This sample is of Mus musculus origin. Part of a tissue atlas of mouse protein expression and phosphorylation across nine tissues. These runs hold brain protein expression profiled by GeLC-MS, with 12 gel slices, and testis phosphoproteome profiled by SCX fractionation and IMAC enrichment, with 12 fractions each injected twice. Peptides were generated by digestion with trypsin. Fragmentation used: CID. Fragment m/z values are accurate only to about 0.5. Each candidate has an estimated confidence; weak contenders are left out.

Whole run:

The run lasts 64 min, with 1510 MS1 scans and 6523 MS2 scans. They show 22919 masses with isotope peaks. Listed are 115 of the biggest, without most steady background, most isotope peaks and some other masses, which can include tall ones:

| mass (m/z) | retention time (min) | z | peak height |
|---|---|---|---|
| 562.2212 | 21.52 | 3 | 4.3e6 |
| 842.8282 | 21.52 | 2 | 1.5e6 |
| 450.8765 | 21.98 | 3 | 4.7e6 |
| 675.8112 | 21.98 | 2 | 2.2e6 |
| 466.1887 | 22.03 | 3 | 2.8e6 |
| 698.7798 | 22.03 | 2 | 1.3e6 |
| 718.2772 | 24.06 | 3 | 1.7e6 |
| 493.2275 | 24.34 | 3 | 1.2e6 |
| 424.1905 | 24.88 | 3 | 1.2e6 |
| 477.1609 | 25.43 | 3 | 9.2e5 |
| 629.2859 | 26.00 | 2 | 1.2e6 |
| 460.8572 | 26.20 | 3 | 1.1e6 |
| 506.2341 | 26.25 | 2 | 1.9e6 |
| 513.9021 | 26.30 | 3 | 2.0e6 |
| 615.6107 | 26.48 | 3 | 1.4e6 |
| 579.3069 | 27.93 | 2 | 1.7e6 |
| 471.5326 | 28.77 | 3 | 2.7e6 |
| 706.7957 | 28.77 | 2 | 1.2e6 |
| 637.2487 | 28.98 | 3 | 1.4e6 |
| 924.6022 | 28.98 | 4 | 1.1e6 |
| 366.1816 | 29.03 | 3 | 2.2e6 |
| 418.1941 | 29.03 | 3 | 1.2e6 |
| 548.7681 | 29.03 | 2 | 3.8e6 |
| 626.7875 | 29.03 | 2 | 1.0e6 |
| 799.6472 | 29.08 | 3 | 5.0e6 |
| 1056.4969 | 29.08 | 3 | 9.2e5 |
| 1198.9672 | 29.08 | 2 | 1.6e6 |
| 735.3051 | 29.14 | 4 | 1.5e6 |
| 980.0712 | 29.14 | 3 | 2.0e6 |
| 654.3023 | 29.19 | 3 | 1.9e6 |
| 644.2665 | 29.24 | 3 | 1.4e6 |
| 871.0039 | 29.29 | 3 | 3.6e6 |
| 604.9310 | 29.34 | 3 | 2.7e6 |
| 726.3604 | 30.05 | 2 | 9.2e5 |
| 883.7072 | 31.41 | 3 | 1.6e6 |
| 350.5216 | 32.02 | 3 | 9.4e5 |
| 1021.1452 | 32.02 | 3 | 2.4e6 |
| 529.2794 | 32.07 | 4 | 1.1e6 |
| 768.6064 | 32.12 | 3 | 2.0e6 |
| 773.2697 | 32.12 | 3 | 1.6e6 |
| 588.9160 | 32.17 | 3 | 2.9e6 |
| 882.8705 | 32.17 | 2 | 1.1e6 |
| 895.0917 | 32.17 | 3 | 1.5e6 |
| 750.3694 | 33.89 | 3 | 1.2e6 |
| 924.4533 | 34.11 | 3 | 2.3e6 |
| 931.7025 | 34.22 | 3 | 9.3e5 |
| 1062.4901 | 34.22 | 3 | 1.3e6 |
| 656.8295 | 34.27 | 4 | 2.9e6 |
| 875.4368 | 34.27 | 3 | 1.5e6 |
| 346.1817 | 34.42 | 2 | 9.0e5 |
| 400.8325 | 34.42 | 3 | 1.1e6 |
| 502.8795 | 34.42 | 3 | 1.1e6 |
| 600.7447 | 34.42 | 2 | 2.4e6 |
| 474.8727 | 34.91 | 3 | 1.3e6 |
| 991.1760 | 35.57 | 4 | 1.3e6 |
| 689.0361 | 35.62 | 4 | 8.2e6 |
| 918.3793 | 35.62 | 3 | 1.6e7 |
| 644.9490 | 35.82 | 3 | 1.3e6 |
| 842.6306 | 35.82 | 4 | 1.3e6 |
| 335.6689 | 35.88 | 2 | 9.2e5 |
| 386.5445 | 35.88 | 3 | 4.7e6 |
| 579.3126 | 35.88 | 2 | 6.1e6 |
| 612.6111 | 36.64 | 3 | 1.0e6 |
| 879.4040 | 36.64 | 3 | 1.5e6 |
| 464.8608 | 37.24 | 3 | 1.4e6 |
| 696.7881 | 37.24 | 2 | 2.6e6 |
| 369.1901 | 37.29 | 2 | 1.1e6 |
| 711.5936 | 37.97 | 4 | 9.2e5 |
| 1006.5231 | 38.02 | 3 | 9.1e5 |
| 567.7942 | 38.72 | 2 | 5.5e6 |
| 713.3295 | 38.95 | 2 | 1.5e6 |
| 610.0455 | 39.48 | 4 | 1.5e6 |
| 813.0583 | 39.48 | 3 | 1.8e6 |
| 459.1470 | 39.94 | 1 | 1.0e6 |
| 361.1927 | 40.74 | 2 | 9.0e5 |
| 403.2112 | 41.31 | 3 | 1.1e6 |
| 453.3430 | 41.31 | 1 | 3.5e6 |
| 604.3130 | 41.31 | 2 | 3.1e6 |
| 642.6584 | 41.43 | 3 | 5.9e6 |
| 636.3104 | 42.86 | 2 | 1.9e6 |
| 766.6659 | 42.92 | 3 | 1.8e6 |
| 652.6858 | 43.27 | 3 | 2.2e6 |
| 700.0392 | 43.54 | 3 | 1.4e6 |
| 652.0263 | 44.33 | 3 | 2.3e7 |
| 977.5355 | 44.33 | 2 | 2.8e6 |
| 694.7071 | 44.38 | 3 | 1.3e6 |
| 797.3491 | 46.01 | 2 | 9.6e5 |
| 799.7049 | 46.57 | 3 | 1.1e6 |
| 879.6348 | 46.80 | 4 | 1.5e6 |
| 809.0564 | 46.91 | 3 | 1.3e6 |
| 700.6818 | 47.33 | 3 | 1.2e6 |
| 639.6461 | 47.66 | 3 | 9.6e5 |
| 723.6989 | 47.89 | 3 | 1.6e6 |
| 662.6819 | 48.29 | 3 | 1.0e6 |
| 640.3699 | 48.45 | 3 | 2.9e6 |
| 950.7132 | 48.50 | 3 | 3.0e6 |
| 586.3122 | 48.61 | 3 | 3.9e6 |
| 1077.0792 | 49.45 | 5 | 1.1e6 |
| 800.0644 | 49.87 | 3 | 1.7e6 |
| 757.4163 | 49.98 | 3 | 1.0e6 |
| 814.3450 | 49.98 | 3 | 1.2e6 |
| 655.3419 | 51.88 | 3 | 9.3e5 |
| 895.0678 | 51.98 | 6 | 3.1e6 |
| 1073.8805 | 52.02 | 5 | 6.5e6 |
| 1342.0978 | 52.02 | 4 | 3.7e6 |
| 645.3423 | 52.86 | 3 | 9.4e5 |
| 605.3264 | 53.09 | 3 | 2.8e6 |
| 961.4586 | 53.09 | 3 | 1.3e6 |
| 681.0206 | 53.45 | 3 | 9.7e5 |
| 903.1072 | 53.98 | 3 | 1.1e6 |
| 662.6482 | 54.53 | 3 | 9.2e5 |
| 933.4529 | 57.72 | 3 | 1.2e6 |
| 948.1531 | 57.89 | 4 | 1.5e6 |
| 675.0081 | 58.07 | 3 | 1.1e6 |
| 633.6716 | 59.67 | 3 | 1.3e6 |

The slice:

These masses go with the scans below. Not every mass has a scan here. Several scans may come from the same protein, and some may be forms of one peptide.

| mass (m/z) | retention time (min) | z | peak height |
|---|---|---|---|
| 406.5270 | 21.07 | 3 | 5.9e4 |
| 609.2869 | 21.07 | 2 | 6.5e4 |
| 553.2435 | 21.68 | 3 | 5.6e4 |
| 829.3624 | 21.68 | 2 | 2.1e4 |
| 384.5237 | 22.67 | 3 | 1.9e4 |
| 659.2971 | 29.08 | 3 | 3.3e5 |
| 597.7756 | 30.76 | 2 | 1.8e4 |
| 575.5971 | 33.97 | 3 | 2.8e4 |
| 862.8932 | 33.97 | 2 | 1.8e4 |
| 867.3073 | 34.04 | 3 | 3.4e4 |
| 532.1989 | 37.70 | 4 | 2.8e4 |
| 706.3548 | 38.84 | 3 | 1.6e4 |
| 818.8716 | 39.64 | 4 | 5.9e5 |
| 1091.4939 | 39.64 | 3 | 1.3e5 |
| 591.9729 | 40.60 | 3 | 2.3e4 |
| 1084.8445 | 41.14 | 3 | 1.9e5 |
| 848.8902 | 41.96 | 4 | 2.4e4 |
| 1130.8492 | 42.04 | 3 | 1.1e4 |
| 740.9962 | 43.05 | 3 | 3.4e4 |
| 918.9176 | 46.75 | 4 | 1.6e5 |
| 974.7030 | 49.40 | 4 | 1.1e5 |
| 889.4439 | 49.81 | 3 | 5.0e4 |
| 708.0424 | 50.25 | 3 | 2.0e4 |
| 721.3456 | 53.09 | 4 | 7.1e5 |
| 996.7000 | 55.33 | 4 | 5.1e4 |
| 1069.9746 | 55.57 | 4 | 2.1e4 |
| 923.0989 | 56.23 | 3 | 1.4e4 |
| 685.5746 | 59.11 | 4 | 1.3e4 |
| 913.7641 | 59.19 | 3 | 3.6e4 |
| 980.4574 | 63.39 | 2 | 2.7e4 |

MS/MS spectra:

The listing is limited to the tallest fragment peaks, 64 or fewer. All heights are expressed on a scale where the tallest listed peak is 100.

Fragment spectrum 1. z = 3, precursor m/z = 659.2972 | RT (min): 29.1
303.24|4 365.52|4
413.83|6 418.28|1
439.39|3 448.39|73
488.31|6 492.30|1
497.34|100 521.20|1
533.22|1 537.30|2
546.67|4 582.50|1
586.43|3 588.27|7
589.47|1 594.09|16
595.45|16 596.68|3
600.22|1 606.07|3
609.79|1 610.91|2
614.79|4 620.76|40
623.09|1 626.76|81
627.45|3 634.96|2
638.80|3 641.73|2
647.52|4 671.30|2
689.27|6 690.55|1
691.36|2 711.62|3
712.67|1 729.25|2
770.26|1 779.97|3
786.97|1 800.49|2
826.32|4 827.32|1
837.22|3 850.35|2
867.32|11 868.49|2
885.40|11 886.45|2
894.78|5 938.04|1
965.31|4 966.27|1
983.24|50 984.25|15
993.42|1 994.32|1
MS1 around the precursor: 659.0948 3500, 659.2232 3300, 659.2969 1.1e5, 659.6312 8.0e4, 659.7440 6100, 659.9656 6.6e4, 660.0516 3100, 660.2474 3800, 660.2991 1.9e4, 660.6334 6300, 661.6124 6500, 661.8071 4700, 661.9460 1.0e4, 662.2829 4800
Interpretation: TSSKES[Phospho]SPVPS[Phospho]PTLDRK
Probability correct: 30%
Other contenders: TSS[Phospho]KESSPVPS[Phospho]PTLDRK, probability 25%; TS[Phospho]SKESSPVPS[Phospho]PTLDRK, probability 25%; TSSKESS[Phospho]PVPS[Phospho]PTLDRK, probability 10%
Positional isomers that this scan does not fully resolve.
Source protein: Spectrin beta chain, non-erythrocytic 1 (Sptbn1, Q62261)
Matched peaks under the best match: y2 = 303.24, y8-H3PO4++ = 448.39, y8++ = 497.34, y10++ = 595.45, precursor-H3PO4+++ = 626.76, y11++ = 638.80, b7-H3PO4 = 689.27, b14++ = 779.97, b8-NH3 = 867.32, b8-NH3 13C = 868.49, b9-H3PO4 or y15-H2O++ = 885.40, b9 = 983.24, b9 13C = 984.25

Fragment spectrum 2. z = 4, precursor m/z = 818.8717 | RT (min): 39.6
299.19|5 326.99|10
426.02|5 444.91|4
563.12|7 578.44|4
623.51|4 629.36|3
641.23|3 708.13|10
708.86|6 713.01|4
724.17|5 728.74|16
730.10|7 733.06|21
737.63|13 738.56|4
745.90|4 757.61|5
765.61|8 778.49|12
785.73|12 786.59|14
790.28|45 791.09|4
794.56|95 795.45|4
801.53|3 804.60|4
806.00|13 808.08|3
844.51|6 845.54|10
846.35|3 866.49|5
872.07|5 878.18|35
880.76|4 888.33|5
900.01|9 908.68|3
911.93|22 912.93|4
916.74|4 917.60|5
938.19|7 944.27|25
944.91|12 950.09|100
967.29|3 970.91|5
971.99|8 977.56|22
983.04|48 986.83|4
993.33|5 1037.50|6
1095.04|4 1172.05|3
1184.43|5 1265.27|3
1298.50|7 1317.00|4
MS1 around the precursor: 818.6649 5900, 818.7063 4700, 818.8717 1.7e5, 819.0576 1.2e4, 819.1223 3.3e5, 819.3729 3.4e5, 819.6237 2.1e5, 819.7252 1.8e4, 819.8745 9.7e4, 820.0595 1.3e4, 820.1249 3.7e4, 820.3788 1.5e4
Interpretation: YYVNTTTNETTWERPSSSPGISAS[Phospho]PGPHR
Probability correct: 90%
Other contenders: YYVNTTTNETTWERPSSSPGIS[Phospho]ASPGPHR, probability 5%
Positional isomers that this scan does not fully resolve.
Source protein: Growth arrest-specific protein 7 (Gas7, F6QB26)
Matched peaks under the best match: b2 = 326.99, b3 = 426.02, y5 = 563.12, b5 = 641.23, y6 = 730.10, b12++ = 737.63, y16-H3PO4++ = 786.59, y8-H3PO4 = 790.28, y8-H3PO4 13C = 791.09, precursor-H3PO4++++ = 794.56, y24-H3PO4+++ = 845.54, y24+++ = 878.18, y8 = 888.33, y17++ = 900.01, y25+++ = 911.93, y26+++ or y27-H3PO4+++ = 950.09, y27+++ = 983.04

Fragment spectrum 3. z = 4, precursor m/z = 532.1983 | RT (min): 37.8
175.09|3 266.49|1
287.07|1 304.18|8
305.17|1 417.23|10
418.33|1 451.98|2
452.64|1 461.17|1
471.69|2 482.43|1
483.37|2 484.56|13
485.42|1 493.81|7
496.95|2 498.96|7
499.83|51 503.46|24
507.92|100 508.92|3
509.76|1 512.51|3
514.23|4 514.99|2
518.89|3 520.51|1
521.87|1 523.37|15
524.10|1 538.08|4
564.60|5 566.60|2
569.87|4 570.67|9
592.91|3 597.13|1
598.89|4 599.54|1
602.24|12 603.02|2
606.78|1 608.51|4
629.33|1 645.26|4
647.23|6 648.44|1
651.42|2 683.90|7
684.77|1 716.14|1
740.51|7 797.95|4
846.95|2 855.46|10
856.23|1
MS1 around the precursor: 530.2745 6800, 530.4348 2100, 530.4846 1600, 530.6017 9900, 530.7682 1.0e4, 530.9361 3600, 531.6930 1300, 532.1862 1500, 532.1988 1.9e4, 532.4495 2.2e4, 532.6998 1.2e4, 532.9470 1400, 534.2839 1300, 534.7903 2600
Interpretation: unassigned

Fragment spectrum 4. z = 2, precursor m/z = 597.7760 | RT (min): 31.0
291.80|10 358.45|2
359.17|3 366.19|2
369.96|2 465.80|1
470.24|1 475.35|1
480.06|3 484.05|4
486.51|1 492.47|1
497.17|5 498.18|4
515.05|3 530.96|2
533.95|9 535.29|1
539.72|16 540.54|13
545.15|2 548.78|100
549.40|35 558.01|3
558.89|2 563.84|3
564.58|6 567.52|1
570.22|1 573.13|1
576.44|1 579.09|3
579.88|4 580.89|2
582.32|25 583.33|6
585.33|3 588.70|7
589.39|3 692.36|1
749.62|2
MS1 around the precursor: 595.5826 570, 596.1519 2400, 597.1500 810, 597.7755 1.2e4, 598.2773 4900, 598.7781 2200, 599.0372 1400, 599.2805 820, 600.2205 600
Interpretation: GGLMSS[Phospho]PPGRR
Probability correct: 40%
Source protein: Thioredoxin reductase 3 (Txnrd3, Q99MD6), if the peptide is right
Matched peaks: y5++ = 291.80, b4 = 359.17, b6-H3PO4 = 515.05, precursor-H3PO4++ = 548.78, y5 = 582.32, y5 13C = 583.33

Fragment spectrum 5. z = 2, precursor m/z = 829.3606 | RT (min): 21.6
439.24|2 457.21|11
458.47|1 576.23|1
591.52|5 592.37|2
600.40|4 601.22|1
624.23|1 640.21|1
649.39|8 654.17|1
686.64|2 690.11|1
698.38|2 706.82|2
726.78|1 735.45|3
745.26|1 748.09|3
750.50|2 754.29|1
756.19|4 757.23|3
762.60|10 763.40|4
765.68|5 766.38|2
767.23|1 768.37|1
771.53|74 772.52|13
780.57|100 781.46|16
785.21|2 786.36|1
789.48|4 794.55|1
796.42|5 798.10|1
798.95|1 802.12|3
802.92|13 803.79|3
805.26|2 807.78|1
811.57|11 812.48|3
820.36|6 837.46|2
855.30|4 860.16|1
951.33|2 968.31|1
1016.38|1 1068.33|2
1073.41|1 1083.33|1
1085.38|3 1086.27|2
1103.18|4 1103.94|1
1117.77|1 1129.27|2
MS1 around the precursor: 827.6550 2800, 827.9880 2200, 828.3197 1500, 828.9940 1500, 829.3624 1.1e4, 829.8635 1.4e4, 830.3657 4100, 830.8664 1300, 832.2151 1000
Interpretation: STGDSQNLGSSS[Phospho]PGRK
Probability correct: 90%
Source protein: Growth arrest-specific protein 7 (Gas7, F6QB26)
Matched peaks: y4-H2O = 439.24, y4 = 457.21, y12-H3PO4++ = 600.40, y12++ = 649.39, y13++ = 706.82, y14++ = 735.45, precursor-H3PO4++ = 780.57, precursor-H2O++ = 820.36, y8 = 855.30

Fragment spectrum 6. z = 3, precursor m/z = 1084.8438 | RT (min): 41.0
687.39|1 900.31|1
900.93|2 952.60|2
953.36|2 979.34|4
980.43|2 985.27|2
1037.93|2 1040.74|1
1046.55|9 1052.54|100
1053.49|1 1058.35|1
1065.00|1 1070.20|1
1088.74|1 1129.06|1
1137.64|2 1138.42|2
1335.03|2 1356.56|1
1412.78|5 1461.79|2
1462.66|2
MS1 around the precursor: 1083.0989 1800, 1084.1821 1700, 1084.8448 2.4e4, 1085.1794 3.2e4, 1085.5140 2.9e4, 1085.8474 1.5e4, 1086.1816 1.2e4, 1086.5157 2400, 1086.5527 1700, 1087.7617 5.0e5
Interpretation: [Acetyl]-AADVSVTHRPPLS[Phospho]PEAEAEAETPETVDRR
Probability correct: 65%
Other contenders: [Acetyl]-AADVSVTHRPPLSPEAEAEAET[Phospho]PETVDRR, probability 15%; [Acetyl]-AADVSVTHRPPLSPEAEAEAETPET[Phospho]VDRR, probability 5%
Positional isomers that this scan does not fully resolve.
Source protein: Ribonucleoprotein PTB-binding 1 (Raver1, Q9CW46)
Matched peaks under the best match: y26+++ = 985.27, precursor-H3PO4+++ = 1052.54, b27-H3PO4++ = 1412.78, b27++ = 1461.79

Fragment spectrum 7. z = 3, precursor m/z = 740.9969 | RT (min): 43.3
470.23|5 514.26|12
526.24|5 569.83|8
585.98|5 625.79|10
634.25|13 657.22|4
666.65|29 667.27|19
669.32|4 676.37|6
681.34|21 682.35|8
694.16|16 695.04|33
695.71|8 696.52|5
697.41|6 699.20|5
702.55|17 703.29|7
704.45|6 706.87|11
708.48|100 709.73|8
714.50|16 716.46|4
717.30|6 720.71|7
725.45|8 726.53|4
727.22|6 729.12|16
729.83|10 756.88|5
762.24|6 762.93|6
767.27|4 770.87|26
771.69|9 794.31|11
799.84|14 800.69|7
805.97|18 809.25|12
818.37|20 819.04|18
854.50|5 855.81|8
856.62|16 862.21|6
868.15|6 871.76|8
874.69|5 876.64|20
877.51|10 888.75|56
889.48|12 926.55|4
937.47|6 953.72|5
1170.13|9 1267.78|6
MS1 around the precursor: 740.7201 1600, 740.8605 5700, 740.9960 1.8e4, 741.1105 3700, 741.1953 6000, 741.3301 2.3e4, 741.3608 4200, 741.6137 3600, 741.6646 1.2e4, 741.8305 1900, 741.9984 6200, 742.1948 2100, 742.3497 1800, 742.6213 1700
Interpretation: GHFQPLENQSEC[Carbamidomethyl]LS[Phospho]PELR
Probability correct: 99%
Source protein: Zinc finger protein 655 (Znf655, Q9CZP3)
Matched peaks: b4 = 470.23, y4 = 514.26, b9++ = 526.24, b10++ = 569.83, y9++ = 585.98, b11++ = 634.25, y5 = 681.34, y5 13C = 682.35, y11++ = 706.87, precursor-H3PO4+++ = 708.48, b12++ = 714.50, b13++ = 770.87, y6 = 794.31, b7 = 809.25, y13-H2O++ = 819.04, y14++ = 876.64

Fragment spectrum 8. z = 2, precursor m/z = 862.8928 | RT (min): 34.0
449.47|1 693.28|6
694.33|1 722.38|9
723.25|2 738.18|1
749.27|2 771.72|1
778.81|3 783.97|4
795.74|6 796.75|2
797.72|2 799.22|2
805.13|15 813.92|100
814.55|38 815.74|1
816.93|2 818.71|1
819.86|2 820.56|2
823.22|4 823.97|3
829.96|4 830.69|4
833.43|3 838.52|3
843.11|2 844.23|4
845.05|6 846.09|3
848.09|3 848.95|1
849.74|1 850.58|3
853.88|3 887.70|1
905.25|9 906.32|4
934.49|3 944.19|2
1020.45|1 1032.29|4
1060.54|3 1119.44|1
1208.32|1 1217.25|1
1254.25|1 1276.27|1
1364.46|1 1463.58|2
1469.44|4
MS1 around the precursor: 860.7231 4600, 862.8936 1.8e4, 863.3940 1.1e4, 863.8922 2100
Interpretation: VRGPVSGS[Phospho]PDSMNVSR
Probability correct: 85%
Other contenders: VRGPVS[Phospho]GSPDSMNVSR, probability 10%
Positional isomers that this scan does not fully resolve.
Source protein: Inhibitor of nuclear factor kappa-B kinase subunit beta (Ikbkb, O88351)
Matched peaks under the best match: y6 = 693.28, y6 13C = 694.33, b8-H3PO4 = 722.38, b8-H3PO4 13C = 723.25, precursor-H3PO4++ = 813.92, precursor-H2O++ = 853.88, y8 = 905.25, y8 13C = 906.32, b10-H3PO4 = 934.49, b10 = 1032.29, y14 = 1469.44

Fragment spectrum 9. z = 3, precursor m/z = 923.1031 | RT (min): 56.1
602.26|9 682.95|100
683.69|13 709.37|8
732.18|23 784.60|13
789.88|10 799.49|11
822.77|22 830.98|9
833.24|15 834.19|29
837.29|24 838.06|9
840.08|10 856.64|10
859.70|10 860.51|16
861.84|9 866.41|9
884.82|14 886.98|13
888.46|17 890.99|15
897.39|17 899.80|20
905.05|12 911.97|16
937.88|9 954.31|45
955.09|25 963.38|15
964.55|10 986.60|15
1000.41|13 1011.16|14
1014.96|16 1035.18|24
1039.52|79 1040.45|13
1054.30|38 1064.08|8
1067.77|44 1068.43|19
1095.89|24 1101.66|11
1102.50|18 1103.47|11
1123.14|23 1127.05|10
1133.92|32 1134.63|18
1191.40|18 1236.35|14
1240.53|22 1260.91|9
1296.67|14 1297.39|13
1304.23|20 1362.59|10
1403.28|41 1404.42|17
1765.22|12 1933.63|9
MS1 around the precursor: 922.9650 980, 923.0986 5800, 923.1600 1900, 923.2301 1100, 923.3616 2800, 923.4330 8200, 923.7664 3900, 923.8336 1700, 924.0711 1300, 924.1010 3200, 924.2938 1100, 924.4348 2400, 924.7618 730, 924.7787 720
Interpretation: [Gln->pyro-Glu]-QFLEC[Carbamidomethyl]AQNQSDVKLC[Carbamidomethyl]EGFNEVLR
Probability correct: 90%
Source protein: Coiled-coil-helix-coiled-coil-helix domain-containing protein 2 (Chchd2, Q9D1L0)
Matched peaks: y11++ = 682.95, y12++ or b6 = 732.18, y13++ = 789.88, y20+++ = 799.49, b14++ = 822.77, y14++ = 833.24, y7 = 834.19, y15++ = 897.39, y16++ = 954.31, y8 = 963.38, y8 13C = 964.55, y18++ = 1054.30, y9 = 1123.14, y19++ = 1133.92, y10 = 1236.35, b21++ = 1240.53, b22++ = 1297.39, b11 = 1304.23, b12 = 1403.28, b12 13C = 1404.42, b16 = 1933.63

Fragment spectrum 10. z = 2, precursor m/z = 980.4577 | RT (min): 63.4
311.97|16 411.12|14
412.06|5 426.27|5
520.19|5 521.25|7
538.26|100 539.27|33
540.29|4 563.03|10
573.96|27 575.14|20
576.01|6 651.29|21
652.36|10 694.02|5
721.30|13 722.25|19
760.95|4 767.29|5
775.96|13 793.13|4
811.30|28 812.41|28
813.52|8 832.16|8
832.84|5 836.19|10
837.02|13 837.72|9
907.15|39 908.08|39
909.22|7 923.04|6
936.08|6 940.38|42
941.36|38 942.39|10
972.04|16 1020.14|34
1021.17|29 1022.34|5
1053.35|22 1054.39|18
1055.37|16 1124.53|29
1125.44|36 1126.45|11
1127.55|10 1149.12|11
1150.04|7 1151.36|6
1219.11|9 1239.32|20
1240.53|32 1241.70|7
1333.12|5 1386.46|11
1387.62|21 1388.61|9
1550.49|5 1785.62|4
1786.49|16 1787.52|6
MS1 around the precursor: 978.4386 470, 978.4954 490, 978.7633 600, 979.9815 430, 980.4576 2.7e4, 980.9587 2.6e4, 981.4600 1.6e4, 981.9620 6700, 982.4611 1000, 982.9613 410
Interpretation: [Gln->pyro-Glu]-QWLYFDALEC[Carbamidomethyl]LPEHR
Probability correct: 99%
Source protein: Ubiquitin-like modifier-activating enzyme 1 Y (Uba1y, P31254)
Matched peaks: y2 = 311.97, b3 = 411.12, b3 13C = 412.06, y4-H2O = 520.19, y4-NH3 = 521.25, y4 = 538.26, y4 13C = 539.27, y9++ = 563.03, b4 = 573.96, y5 = 651.29, y5 13C = 652.36, y11++ = 694.02, b5 = 721.30, y6-H2O = 793.13, y6 = 811.30, y13++ = 832.16, b6 = 836.19, b7 = 907.15, y7 = 940.38, b8 = 1020.14, y8 = 1053.35, y8 13C = 1054.39, y9 = 1124.53, y10 = 1239.32, y11 = 1386.46, b14 = 1785.62

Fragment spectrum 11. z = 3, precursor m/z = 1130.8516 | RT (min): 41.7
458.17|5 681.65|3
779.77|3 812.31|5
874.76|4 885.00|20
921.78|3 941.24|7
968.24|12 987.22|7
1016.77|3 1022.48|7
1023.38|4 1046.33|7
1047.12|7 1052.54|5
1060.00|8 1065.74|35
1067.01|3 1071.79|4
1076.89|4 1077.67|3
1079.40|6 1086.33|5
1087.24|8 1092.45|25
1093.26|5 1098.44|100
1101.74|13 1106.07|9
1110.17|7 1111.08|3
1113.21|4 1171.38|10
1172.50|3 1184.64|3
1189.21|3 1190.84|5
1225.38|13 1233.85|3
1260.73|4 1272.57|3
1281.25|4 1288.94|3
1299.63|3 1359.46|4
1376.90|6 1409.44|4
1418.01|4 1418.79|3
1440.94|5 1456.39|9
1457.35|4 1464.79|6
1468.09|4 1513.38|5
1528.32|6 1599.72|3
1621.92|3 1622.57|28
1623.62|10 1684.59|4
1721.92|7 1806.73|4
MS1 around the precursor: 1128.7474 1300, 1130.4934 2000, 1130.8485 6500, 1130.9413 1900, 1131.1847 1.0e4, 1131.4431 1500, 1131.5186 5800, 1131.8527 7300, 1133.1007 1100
Interpretation: LHDDEAMETEKPLLPSQPAVS[Phospho]PQAST[Phospho]PVSR
Probability correct: 60%
Other contenders: LHDDEAMETEKPLLPSQPAVS[Phospho]PQAS[Phospho]TPVSR, probability 30%; LHDDEAMETEKPLLPSQPAVS[Phospho]PQASTPVS[Phospho]R, probability 5%
Positional isomers that this scan does not fully resolve.
Source protein: TP53-binding protein 1 (Tp53bp1, P70399)
Matched peaks under the best match: y4 = 458.17, b7 = 812.31, y16++ = 885.00, b17++ = 968.24, y9 = 1022.48, y9 13C = 1023.38, y19++ = 1046.33, b20-H2O++ = 1092.45, precursor-H3PO4+++ = 1098.44, b20++ or y20-H2O++ = 1101.74, b10 = 1171.38, b10 13C = 1172.50, b22-H3PO4++ = 1184.64, y10 = 1189.21, y22++ = 1225.38, b11 = 1299.63, y12 = 1359.46, b26-H3PO4++ = 1418.01, y13 = 1456.39, y13 13C = 1457.35, y27++ = 1513.38, b14 = 1622.57, b14 13C = 1623.62, b16 = 1806.73

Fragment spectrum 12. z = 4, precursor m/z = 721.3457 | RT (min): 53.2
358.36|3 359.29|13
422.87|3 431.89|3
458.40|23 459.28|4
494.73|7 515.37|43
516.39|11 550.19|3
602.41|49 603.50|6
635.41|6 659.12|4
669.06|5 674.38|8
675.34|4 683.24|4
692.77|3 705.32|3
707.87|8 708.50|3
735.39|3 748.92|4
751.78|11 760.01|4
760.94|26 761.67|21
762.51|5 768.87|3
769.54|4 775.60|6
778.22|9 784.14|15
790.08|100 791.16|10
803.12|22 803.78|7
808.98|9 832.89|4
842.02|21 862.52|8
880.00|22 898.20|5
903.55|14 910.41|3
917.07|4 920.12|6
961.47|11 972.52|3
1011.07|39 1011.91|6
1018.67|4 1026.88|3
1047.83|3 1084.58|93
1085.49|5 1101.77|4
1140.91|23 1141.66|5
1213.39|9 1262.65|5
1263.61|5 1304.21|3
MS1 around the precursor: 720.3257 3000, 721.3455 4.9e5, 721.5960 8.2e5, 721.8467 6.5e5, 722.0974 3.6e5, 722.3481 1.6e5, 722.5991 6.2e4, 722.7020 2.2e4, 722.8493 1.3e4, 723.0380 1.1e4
Interpretation: DKDDQEWESTS[Phospho]PPKPTVFISGVIAR
Probability correct: 70%
Other contenders: DKDDQEWES[Phospho]TSPPKPTVFISGVIAR, probability 15%; DKDDQEWEST[Phospho]SPPKPTVFISGVIAR, probability 5%
Positional isomers that this scan does not fully resolve.
Source protein: Death-associated protein 1 (Dap, Q91XC8)
Matched peaks under the best match: y7++ = 358.36, y3 = 359.29, y8++ = 431.89, y4 = 458.40, y5 = 515.37, y5 13C = 516.39, y6 = 602.41, y6 13C = 603.50, b20+++ = 790.08, b23+++ = 880.00, b24+++ = 903.55, b16++ = 961.47, b17++ = 1011.07, b18++ = 1084.58, b19++ or y20++ = 1140.91, b21++ or b22-H3PO4++ = 1213.39

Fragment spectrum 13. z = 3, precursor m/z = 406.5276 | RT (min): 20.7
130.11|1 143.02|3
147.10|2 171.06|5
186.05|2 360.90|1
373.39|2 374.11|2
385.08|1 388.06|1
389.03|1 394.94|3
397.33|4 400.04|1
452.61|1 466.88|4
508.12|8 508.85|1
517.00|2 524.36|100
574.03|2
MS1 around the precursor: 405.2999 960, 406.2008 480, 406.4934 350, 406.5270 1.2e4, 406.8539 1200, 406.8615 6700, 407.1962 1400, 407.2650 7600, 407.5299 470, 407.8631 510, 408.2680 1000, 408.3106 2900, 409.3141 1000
Interpretation: AVDNPPRGS[Phospho]PK
Probability correct: 99%
Source protein: RNA polymerase II-associated protein 3 (Rpap3, Q9D706)
Matched peaks: a2 = 143.02, y1 = 147.10, b2 = 171.06, y8++ = 466.88, y9++ = 524.36, y10++ = 574.03

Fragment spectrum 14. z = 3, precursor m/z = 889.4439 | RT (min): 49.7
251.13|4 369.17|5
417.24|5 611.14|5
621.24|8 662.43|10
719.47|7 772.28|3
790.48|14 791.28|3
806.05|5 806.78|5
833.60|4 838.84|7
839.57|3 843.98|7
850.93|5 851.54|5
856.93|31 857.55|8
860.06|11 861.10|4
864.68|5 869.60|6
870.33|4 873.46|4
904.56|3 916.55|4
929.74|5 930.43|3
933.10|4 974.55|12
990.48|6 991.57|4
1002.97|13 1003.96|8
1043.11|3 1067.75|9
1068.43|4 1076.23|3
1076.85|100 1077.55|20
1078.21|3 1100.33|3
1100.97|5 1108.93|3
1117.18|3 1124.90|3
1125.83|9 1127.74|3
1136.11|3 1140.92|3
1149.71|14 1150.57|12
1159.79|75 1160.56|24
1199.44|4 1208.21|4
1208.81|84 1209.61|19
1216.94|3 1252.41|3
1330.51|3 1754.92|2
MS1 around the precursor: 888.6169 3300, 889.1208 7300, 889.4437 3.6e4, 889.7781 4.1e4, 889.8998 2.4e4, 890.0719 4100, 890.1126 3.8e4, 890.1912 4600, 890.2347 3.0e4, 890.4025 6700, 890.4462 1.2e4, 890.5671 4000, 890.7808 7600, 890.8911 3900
Interpretation: HLPS[Phospho]PPLTQEMDLHSIAGPPVPPR
Probability correct: 95%
Source protein: Son of sevenless homolog 1 (Sos1, Q62245)
Matched peaks: b2 = 251.13, y3 = 369.17, b4-H3PO4 = 417.24, y6 = 662.43, y7 = 719.47, y8 = 790.48, y8 13C = 791.28, b15-H3PO4++ = 833.60, b14++ = 838.84, precursor-H3PO4+++ = 856.93, b15-H2O++ = 873.46, b17++ = 974.55, y10 = 990.48, y10 13C = 991.57, b18++ or b19-H3PO4++ = 1002.97, y20-H2O++ = 1067.75, y20++ = 1076.85, b21-H3PO4++ = 1100.97, y11 = 1127.74, b21++ = 1149.71, y22-H3PO4++ or y21++ = 1159.79, y22++ = 1208.81

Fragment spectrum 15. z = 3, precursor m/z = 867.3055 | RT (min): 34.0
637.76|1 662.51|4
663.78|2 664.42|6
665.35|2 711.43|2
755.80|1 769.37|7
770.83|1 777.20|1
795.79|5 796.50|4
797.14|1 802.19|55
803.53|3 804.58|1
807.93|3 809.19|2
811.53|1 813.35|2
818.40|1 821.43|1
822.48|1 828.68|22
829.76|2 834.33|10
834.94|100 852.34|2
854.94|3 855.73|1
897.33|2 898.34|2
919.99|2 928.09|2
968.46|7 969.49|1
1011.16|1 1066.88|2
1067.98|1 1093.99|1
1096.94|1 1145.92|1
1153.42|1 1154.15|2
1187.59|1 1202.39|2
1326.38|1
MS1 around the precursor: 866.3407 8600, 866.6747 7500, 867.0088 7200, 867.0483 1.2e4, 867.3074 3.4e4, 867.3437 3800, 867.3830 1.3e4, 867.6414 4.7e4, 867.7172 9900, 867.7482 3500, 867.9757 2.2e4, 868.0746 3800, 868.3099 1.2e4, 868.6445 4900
Interpretation: [Acetyl]-MHGHGGYDS[Phospho]DFSDDEQGGGSS[Phospho]KK
Probability correct: 30%
Other contenders: [Acetyl]-MHGHGGYDS[Phospho]DFSDDEQGGGS[Phospho]SKK, probability 30%; [Acetyl]-MHGHGGYDS[Phospho]DFS[Phospho]DDEQGGGSSKK, probability 25%
Positional isomers that this scan does not fully resolve.
Source protein: Protein FRA10AC1 homolog (Fra10ac1, Q8BP78)
Matched peaks under the best match: y13-H3PO4++ = 662.51, y15-H3PO4++ = 803.53, y8 = 828.68, y8 13C = 829.76, precursor-H3PO4+++ = 834.94, y15++ = 852.34, b8 = 897.33, b8 13C = 898.34

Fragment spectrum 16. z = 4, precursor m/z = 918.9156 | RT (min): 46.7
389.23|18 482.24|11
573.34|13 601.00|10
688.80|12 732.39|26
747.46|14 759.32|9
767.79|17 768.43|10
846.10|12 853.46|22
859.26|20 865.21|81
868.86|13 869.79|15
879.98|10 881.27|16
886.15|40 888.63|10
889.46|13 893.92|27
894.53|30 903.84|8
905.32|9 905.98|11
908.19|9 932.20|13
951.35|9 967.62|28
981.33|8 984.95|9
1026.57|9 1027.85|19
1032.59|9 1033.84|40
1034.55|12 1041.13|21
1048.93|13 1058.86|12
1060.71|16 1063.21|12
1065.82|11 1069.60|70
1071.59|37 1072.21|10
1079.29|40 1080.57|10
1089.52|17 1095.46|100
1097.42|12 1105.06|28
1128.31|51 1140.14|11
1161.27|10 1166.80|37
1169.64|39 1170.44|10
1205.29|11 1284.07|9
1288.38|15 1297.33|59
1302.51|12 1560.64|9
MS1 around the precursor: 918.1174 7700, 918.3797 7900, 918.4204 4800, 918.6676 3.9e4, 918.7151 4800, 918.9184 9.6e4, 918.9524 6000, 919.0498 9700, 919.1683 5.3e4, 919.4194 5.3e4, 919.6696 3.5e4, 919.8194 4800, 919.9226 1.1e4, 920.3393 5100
Interpretation: GPGERSS[Phospho]QEAPSAEAGFATADLSGRETETELAVDR selected as M+1
Probability correct: 50%
Other contenders: GPGERS[Phospho]SQEAPSAEAGFATADLSGRETETELAVDR selected as M+1, probability 45%
Positional isomers that this scan does not fully resolve.
Source protein: Coordinator of PRMT5 and differentiation stimulator (Coprs, Q9CQ13)
Matched peaks under the best match: y3 = 389.23, y5 = 573.34, b16-H3PO4++ = 747.46, b15++ = 767.79, y15++ = 846.10, y25+++ = 865.21, b17++ = 869.79, precursor-H3PO4++++ = 894.53, b18++ = 905.32, y18++ = 967.62, b10-H3PO4 = 981.33, b30+++ or y9 = 1033.84, y19++ = 1041.13, b21++ = 1048.93, y20-H2O++ = 1060.71, y20++ = 1069.60, b31+++ = 1071.59, b10 = 1079.29, b32+++ = 1095.46, y21++ = 1105.06, b33+++ or b24-H3PO4++ = 1128.31, b23-H2O++ = 1140.14, b34+++ = 1166.80, y22++ = 1169.64, y23++ = 1205.29, y25++ = 1297.33

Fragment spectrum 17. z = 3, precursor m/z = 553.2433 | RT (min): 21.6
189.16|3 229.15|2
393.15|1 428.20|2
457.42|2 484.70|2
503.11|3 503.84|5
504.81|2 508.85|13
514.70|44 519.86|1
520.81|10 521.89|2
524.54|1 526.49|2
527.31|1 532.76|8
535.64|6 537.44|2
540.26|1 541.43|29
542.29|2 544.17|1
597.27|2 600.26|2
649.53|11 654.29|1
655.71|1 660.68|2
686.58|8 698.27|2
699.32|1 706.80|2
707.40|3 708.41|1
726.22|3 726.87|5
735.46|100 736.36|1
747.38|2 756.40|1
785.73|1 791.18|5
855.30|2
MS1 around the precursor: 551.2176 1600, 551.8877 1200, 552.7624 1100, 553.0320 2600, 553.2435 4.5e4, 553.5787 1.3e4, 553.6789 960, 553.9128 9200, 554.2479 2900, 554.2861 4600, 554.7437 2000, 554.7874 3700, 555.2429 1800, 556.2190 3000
Interpretation: STGDSQNLGSSS[Phospho]PGRK
Probability correct: 40%
Other contenders: STGDSQNLGS[Phospho]SSPGRK, probability 35%; STGDSQNLGSS[Phospho]SPGRK, probability 25%
Positional isomers that this scan does not fully resolve.
Source protein: Growth arrest-specific protein 7 (Gas7, F6QB26)
Matched peaks under the best match: b2 = 189.16, b11-H2O++ = 508.85, precursor-H3PO4+++ = 520.81, y10-H2O++ = 532.76, y10++ = 541.43, y12++ = 649.53, y14-H3PO4++ = 686.58, y13++ = 706.80, b15-H3PO4++ = 707.40, y14++ = 735.46, y8 = 855.30

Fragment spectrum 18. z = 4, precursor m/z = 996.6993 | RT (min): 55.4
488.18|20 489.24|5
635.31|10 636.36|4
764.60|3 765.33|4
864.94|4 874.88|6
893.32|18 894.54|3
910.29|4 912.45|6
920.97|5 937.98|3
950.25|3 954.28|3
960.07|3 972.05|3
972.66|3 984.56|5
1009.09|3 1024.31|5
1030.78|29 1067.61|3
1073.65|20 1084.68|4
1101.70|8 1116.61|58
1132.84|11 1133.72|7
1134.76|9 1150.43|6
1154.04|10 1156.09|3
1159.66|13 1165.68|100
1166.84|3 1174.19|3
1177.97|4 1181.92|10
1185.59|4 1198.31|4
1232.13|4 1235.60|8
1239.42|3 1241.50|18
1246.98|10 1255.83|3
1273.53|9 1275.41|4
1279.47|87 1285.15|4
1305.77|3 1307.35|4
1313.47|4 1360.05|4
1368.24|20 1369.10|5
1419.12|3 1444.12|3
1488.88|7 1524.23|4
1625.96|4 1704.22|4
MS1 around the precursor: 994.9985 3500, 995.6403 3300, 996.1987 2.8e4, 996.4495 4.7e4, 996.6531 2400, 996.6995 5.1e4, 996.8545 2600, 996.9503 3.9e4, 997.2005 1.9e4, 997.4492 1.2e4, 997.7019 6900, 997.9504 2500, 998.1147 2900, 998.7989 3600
Interpretation: NASTSFQELEDKKELS[Phospho]EESEDEELQLEEFPMLK selected as M+2
Probability correct: 40%
Other contenders: NASTS[Phospho]FQELEDKKELSEESEDEELQLEEFPMLK selected as M+2, probability 25%; NAS[Phospho]TSFQELEDKKELSEESEDEELQLEEFPMLK selected as M+2, probability 20%; NAST[Phospho]SFQELEDKKELSEESEDEELQLEEFPMLK selected as M+2, probability 10%
Positional isomers that this scan does not fully resolve.
Source protein: DnaJ homolog subfamily C member 2 (Dnajc2, P54103)
Matched peaks under the best match: y4 = 488.18, y4 13C = 489.24, y5 = 635.31, y5 13C = 636.36, y7 = 893.32, b17++ = 1009.09, b18-H3PO4++ = 1024.31, b26+++ = 1030.78, b18++ or b27+++ = 1073.65, b28+++ or b19++ = 1116.61, b20-H3PO4++ or b29-H3PO4+++ = 1132.84, y9 = 1134.76, b29-H2O+++ = 1159.66, b29+++ = 1165.68, b20++ = 1181.92, b31-H2O+++ = 1235.60, b31+++ = 1241.50, b32-H2O+++ or b32-NH3+++ = 1273.53, b32+++ = 1279.47, b23++ = 1368.24

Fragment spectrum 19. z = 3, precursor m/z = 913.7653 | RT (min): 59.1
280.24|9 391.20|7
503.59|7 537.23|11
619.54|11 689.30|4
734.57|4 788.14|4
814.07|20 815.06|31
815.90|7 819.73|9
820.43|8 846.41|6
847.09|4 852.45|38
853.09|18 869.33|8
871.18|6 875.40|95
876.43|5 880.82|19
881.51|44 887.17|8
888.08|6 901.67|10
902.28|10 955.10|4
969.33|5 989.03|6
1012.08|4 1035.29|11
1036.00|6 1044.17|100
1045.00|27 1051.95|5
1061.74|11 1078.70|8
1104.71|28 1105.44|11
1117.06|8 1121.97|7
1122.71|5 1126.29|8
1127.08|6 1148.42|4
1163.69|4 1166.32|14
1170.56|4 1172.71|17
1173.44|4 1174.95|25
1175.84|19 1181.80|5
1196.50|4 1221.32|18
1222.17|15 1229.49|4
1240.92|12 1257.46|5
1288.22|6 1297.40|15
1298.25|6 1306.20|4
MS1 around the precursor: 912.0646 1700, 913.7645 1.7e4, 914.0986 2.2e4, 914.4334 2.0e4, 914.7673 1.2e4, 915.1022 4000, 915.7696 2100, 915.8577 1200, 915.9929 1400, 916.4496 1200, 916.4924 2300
Interpretation: SPITSS[Phospho]PPKWMAEIERDDIDMLK
Probability correct: 95%
Source protein: Protein lin-52 homolog (Lin52, Q8CD94)
Matched peaks: b3-H2O = 280.24, y3 = 391.20, y5 = 619.54, y6 = 734.57, y20+++ = 815.06, y21+++ or y22-H3PO4+++ = 852.45, precursor-H3PO4+++ = 881.51, b18-H3PO4++ = 1012.08, y17-H2O++ = 1035.29, y17++ = 1044.17, y18-H3PO4++ = 1078.70, y19-H3PO4++ = 1121.97, b20-H3PO4++ = 1126.29, b20-H2O++ = 1166.32, y20-H3PO4++ = 1172.71, b20++ = 1174.95, y20++ = 1221.32, b21++ = 1240.92, b22++ = 1297.40

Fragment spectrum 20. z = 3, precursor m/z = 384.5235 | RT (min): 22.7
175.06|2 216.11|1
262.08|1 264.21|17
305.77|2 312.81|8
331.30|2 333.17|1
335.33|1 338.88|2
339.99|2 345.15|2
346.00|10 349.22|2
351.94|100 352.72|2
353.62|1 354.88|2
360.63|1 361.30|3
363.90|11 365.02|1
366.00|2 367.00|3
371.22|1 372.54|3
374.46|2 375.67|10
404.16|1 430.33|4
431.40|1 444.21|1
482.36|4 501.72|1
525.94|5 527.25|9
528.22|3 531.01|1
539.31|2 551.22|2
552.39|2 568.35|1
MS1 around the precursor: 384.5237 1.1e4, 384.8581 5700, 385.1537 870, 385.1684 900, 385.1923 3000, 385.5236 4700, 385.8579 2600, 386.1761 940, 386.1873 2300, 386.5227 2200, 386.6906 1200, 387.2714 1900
Interpretation: TSRVT[Phospho]PPASR
Probability correct: 99%
Source protein: Coiled-coil-helix-coiled-coil-helix domain-containing protein 2 (Chchd2, Q9D1L0)
Matched peaks: y5++ or b5-H3PO4++ = 264.21, b6-H3PO4++ = 312.81, b3 = 345.15, y6-H2O++ or y6-NH3++ = 346.00, precursor-H3PO4+++ = 351.94, b7-H3PO4++ = 361.30, y4 = 430.33, y4 13C = 431.40, y8++ = 482.36, y9++ = 525.94, y5 = 527.25, y5 13C = 528.22

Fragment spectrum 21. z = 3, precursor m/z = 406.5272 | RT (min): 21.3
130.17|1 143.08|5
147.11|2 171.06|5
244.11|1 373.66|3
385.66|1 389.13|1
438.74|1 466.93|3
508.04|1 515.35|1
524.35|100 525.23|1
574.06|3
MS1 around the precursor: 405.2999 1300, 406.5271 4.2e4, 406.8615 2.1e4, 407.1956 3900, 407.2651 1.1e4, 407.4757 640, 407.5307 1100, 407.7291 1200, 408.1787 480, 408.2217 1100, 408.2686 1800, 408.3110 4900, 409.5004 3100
The same precursor as scan 13. The peaks in common include that scan's b2, y1, y8++, y9++ and y10++.
Interpretation: AVDNPPRGS[Phospho]PK
Probability correct: 99%
Source protein: RNA polymerase II-associated protein 3 (Rpap3, Q9D706)
Matched peaks: a2 = 143.08, y1 = 147.11, b2 = 171.06, y8++ = 466.93, y9++ = 524.35, y10++ = 574.06

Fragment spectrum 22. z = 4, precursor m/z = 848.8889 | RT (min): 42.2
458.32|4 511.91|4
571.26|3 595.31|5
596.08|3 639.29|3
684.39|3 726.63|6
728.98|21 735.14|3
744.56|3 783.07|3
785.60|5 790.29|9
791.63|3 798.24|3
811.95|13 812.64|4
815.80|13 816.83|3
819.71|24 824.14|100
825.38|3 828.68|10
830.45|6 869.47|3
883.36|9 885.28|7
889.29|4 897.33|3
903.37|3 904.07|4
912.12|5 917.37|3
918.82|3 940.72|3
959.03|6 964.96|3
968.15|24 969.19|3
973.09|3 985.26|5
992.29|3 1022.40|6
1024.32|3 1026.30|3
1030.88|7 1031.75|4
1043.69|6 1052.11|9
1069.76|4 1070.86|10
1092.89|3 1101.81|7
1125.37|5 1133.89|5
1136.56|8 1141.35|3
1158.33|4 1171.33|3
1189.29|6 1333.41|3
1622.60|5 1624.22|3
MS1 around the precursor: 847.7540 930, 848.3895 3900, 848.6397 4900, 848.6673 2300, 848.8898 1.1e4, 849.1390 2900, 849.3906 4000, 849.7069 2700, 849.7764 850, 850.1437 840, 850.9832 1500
Interpretation: LHDDEAMETEKPLLPSQPAVS[Phospho]PQAST[Phospho]PVSR selected as M+2
Probability correct: 65%
Other contenders: LHDDEAMETEKPLLPSQPAVS[Phospho]PQAS[Phospho]TPVSR selected as M+2, probability 10%; LHDDEAMETEKPLLPSQPAVS[Phospho]PQASTPVS[Phospho]R selected as M+2, probability 5%
Positional isomers that this scan does not fully resolve.
Source protein: TP53-binding protein 1 (Tp53bp1, P70399)
Matched peaks under the best match: y4 = 458.32, y5 = 639.29, y13++ or b20-H2O+++ = 728.98, b21+++ or b22-H3PO4+++ = 790.29, precursor-H3PO4++++ = 824.14, b24-H2O+++ or b24-NH3+++ = 883.36, b17++ = 968.15, y9 = 1022.40, b9-H2O = 1024.32, b19++ = 1052.11, y10 = 1189.29, b14 = 1622.60

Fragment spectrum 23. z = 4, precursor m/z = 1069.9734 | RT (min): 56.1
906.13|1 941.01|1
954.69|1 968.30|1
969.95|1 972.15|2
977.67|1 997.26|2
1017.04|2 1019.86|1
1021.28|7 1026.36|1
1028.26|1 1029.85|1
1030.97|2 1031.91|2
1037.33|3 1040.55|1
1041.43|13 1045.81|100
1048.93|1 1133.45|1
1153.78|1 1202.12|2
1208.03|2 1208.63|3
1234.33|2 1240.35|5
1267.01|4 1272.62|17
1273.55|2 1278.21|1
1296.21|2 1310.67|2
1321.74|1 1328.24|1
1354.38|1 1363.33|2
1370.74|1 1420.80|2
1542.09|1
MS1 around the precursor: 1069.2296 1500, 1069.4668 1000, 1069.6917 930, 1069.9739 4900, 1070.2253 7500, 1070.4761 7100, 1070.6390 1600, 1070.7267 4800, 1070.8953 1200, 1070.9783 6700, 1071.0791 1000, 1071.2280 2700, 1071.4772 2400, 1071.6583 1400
Interpretation: S[Phospho]KS[Phospho]PPPPEEEAKDEEEDQTLVNLDTYTSDLHFQISK
Probability correct: 40%
Other contenders: SKS[Phospho]PPPPEEEAKDEEEDQTLVNLDTYTSDLHFQIS[Phospho]K, probability 10%; SKS[Phospho]PPPPEEEAKDEEEDQTLVNLDTYTS[Phospho]DLHFQISK, probability 5%; SKS[Phospho]PPPPEEEAKDEEEDQT[Phospho]LVNLDTYTSDLHFQISK, probability 5%
Positional isomers that this scan does not fully resolve.
Source protein: Heterogeneous nuclear ribonucleoprotein U-like protein 2 (Hnrnpul2, Q00PI9), if the peptide is right
Matched peaks under the best match: precursor-H3PO4++++ = 1045.81, y33+++ = 1272.62

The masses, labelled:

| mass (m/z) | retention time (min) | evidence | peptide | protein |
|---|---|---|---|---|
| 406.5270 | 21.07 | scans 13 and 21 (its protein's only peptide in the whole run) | AVDNPPRGS[Phospho]PK | Rpap3 (rests on one peptide) |
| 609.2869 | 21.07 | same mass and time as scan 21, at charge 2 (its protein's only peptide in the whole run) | AVDNPPRGS[Phospho]PK | Rpap3 (rests on one peptide) |
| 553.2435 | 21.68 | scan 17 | STGDSQNLGSSS[Phospho]PGRK (site uncertain) | Gas7 |
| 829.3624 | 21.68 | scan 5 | STGDSQNLGSSS[Phospho]PGRK | Gas7 |
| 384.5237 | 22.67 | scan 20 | TSRVT[Phospho]PPASR | Chchd2 |
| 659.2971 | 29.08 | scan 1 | TSSKES[Phospho]SPVPS[Phospho]PTLDRK (site uncertain) | Sptbn1 |
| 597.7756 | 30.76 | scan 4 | GGLMSS[Phospho]PPGRR (only a guess) | Txnrd3, if the peptide is right |
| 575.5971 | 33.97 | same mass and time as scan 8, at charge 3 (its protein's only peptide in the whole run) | VRGPVSGS[Phospho]PDSMNVSR (site uncertain) | Ikbkb (rests on one peptide) |
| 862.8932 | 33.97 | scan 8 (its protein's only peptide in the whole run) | VRGPVSGS[Phospho]PDSMNVSR (site uncertain) | Ikbkb (rests on one peptide) |
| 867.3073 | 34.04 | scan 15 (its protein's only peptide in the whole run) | [Acetyl]-MHGHGGYDS[Phospho]DFSDDEQGGGSS[Phospho]KK (site uncertain) | Fra10ac1 (rests on one peptide) |
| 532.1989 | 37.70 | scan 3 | unassigned | - |
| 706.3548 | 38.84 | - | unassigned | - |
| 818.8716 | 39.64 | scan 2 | YYVNTTTNETTWERPSSSPGISAS[Phospho]PGPHR (site uncertain) | Gas7 |
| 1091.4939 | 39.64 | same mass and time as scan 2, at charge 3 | YYVNTTTNETTWERPSSSPGISAS[Phospho]PGPHR (site uncertain) | Gas7 |
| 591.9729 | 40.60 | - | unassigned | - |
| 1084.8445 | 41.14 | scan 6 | [Acetyl]-AADVSVTHRPPLS[Phospho]PEAEAEAETPETVDRR (site uncertain) | Raver1 |
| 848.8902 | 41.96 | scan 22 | LHDDEAMETEKPLLPSQPAVS[Phospho]PQAST[Phospho]PVSR selected as M+2 (site uncertain) | Tp53bp1 |
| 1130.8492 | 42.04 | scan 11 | LHDDEAMETEKPLLPSQPAVS[Phospho]PQAST[Phospho]PVSR (site uncertain) | Tp53bp1 |
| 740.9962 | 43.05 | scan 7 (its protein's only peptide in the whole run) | GHFQPLENQSEC[Carbamidomethyl]LS[Phospho]PELR | Znf655 (rests on one peptide) |
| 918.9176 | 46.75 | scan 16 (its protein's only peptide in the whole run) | GPGERSS[Phospho]QEAPSAEAGFATADLSGRETETELAVDR selected as M+1 (site uncertain) | Coprs (rests on one peptide) |
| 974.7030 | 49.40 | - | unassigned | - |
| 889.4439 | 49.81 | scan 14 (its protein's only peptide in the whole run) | HLPS[Phospho]PPLTQEMDLHSIAGPPVPPR | Sos1 (rests on one peptide) |
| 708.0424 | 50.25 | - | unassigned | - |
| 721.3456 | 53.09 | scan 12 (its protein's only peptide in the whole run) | DKDDQEWESTS[Phospho]PPKPTVFISGVIAR (site uncertain) | Dap (rests on one peptide) |
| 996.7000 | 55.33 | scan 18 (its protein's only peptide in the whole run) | NASTSFQELEDKKELS[Phospho]EESEDEELQLEEFPMLK selected as M+2 (site uncertain) | Dnajc2 (rests on one peptide) |
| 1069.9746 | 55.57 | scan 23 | S[Phospho]KS[Phospho]PPPPEEEAKDEEEDQTLVNLDTYTSDLHFQISK (only a guess) | Hnrnpul2, if the peptide is right |
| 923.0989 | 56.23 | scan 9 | [Gln->pyro-Glu]-QFLEC[Carbamidomethyl]AQNQSDVKLC[Carbamidomethyl]EGFNEVLR | Chchd2 |
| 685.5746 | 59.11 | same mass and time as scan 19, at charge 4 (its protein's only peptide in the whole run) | SPITSS[Phospho]PPKWMAEIERDDIDMLK | Lin52 (rests on one peptide) |
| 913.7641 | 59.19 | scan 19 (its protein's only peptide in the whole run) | SPITSS[Phospho]PPKWMAEIERDDIDMLK | Lin52 (rests on one peptide) |
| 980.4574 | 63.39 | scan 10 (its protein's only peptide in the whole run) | [Gln->pyro-Glu]-QWLYFDALEC[Carbamidomethyl]LPEHR | Uba1y (rests on one peptide) |

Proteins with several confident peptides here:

- Scans 2, 5 and 17: 2 peptides of Growth arrest-specific protein 7 (Gas7, F6QB26). These scans cover residues 94-122 and 152-167 of its 476 residues.
- Scans 9 and 20: 2 peptides of Coiled-coil-helix-coiled-coil-helix domain-containing protein 2 (Chchd2, Q9D1L0). These scans cover residues 9-18 and 122-144 of its 153 residues.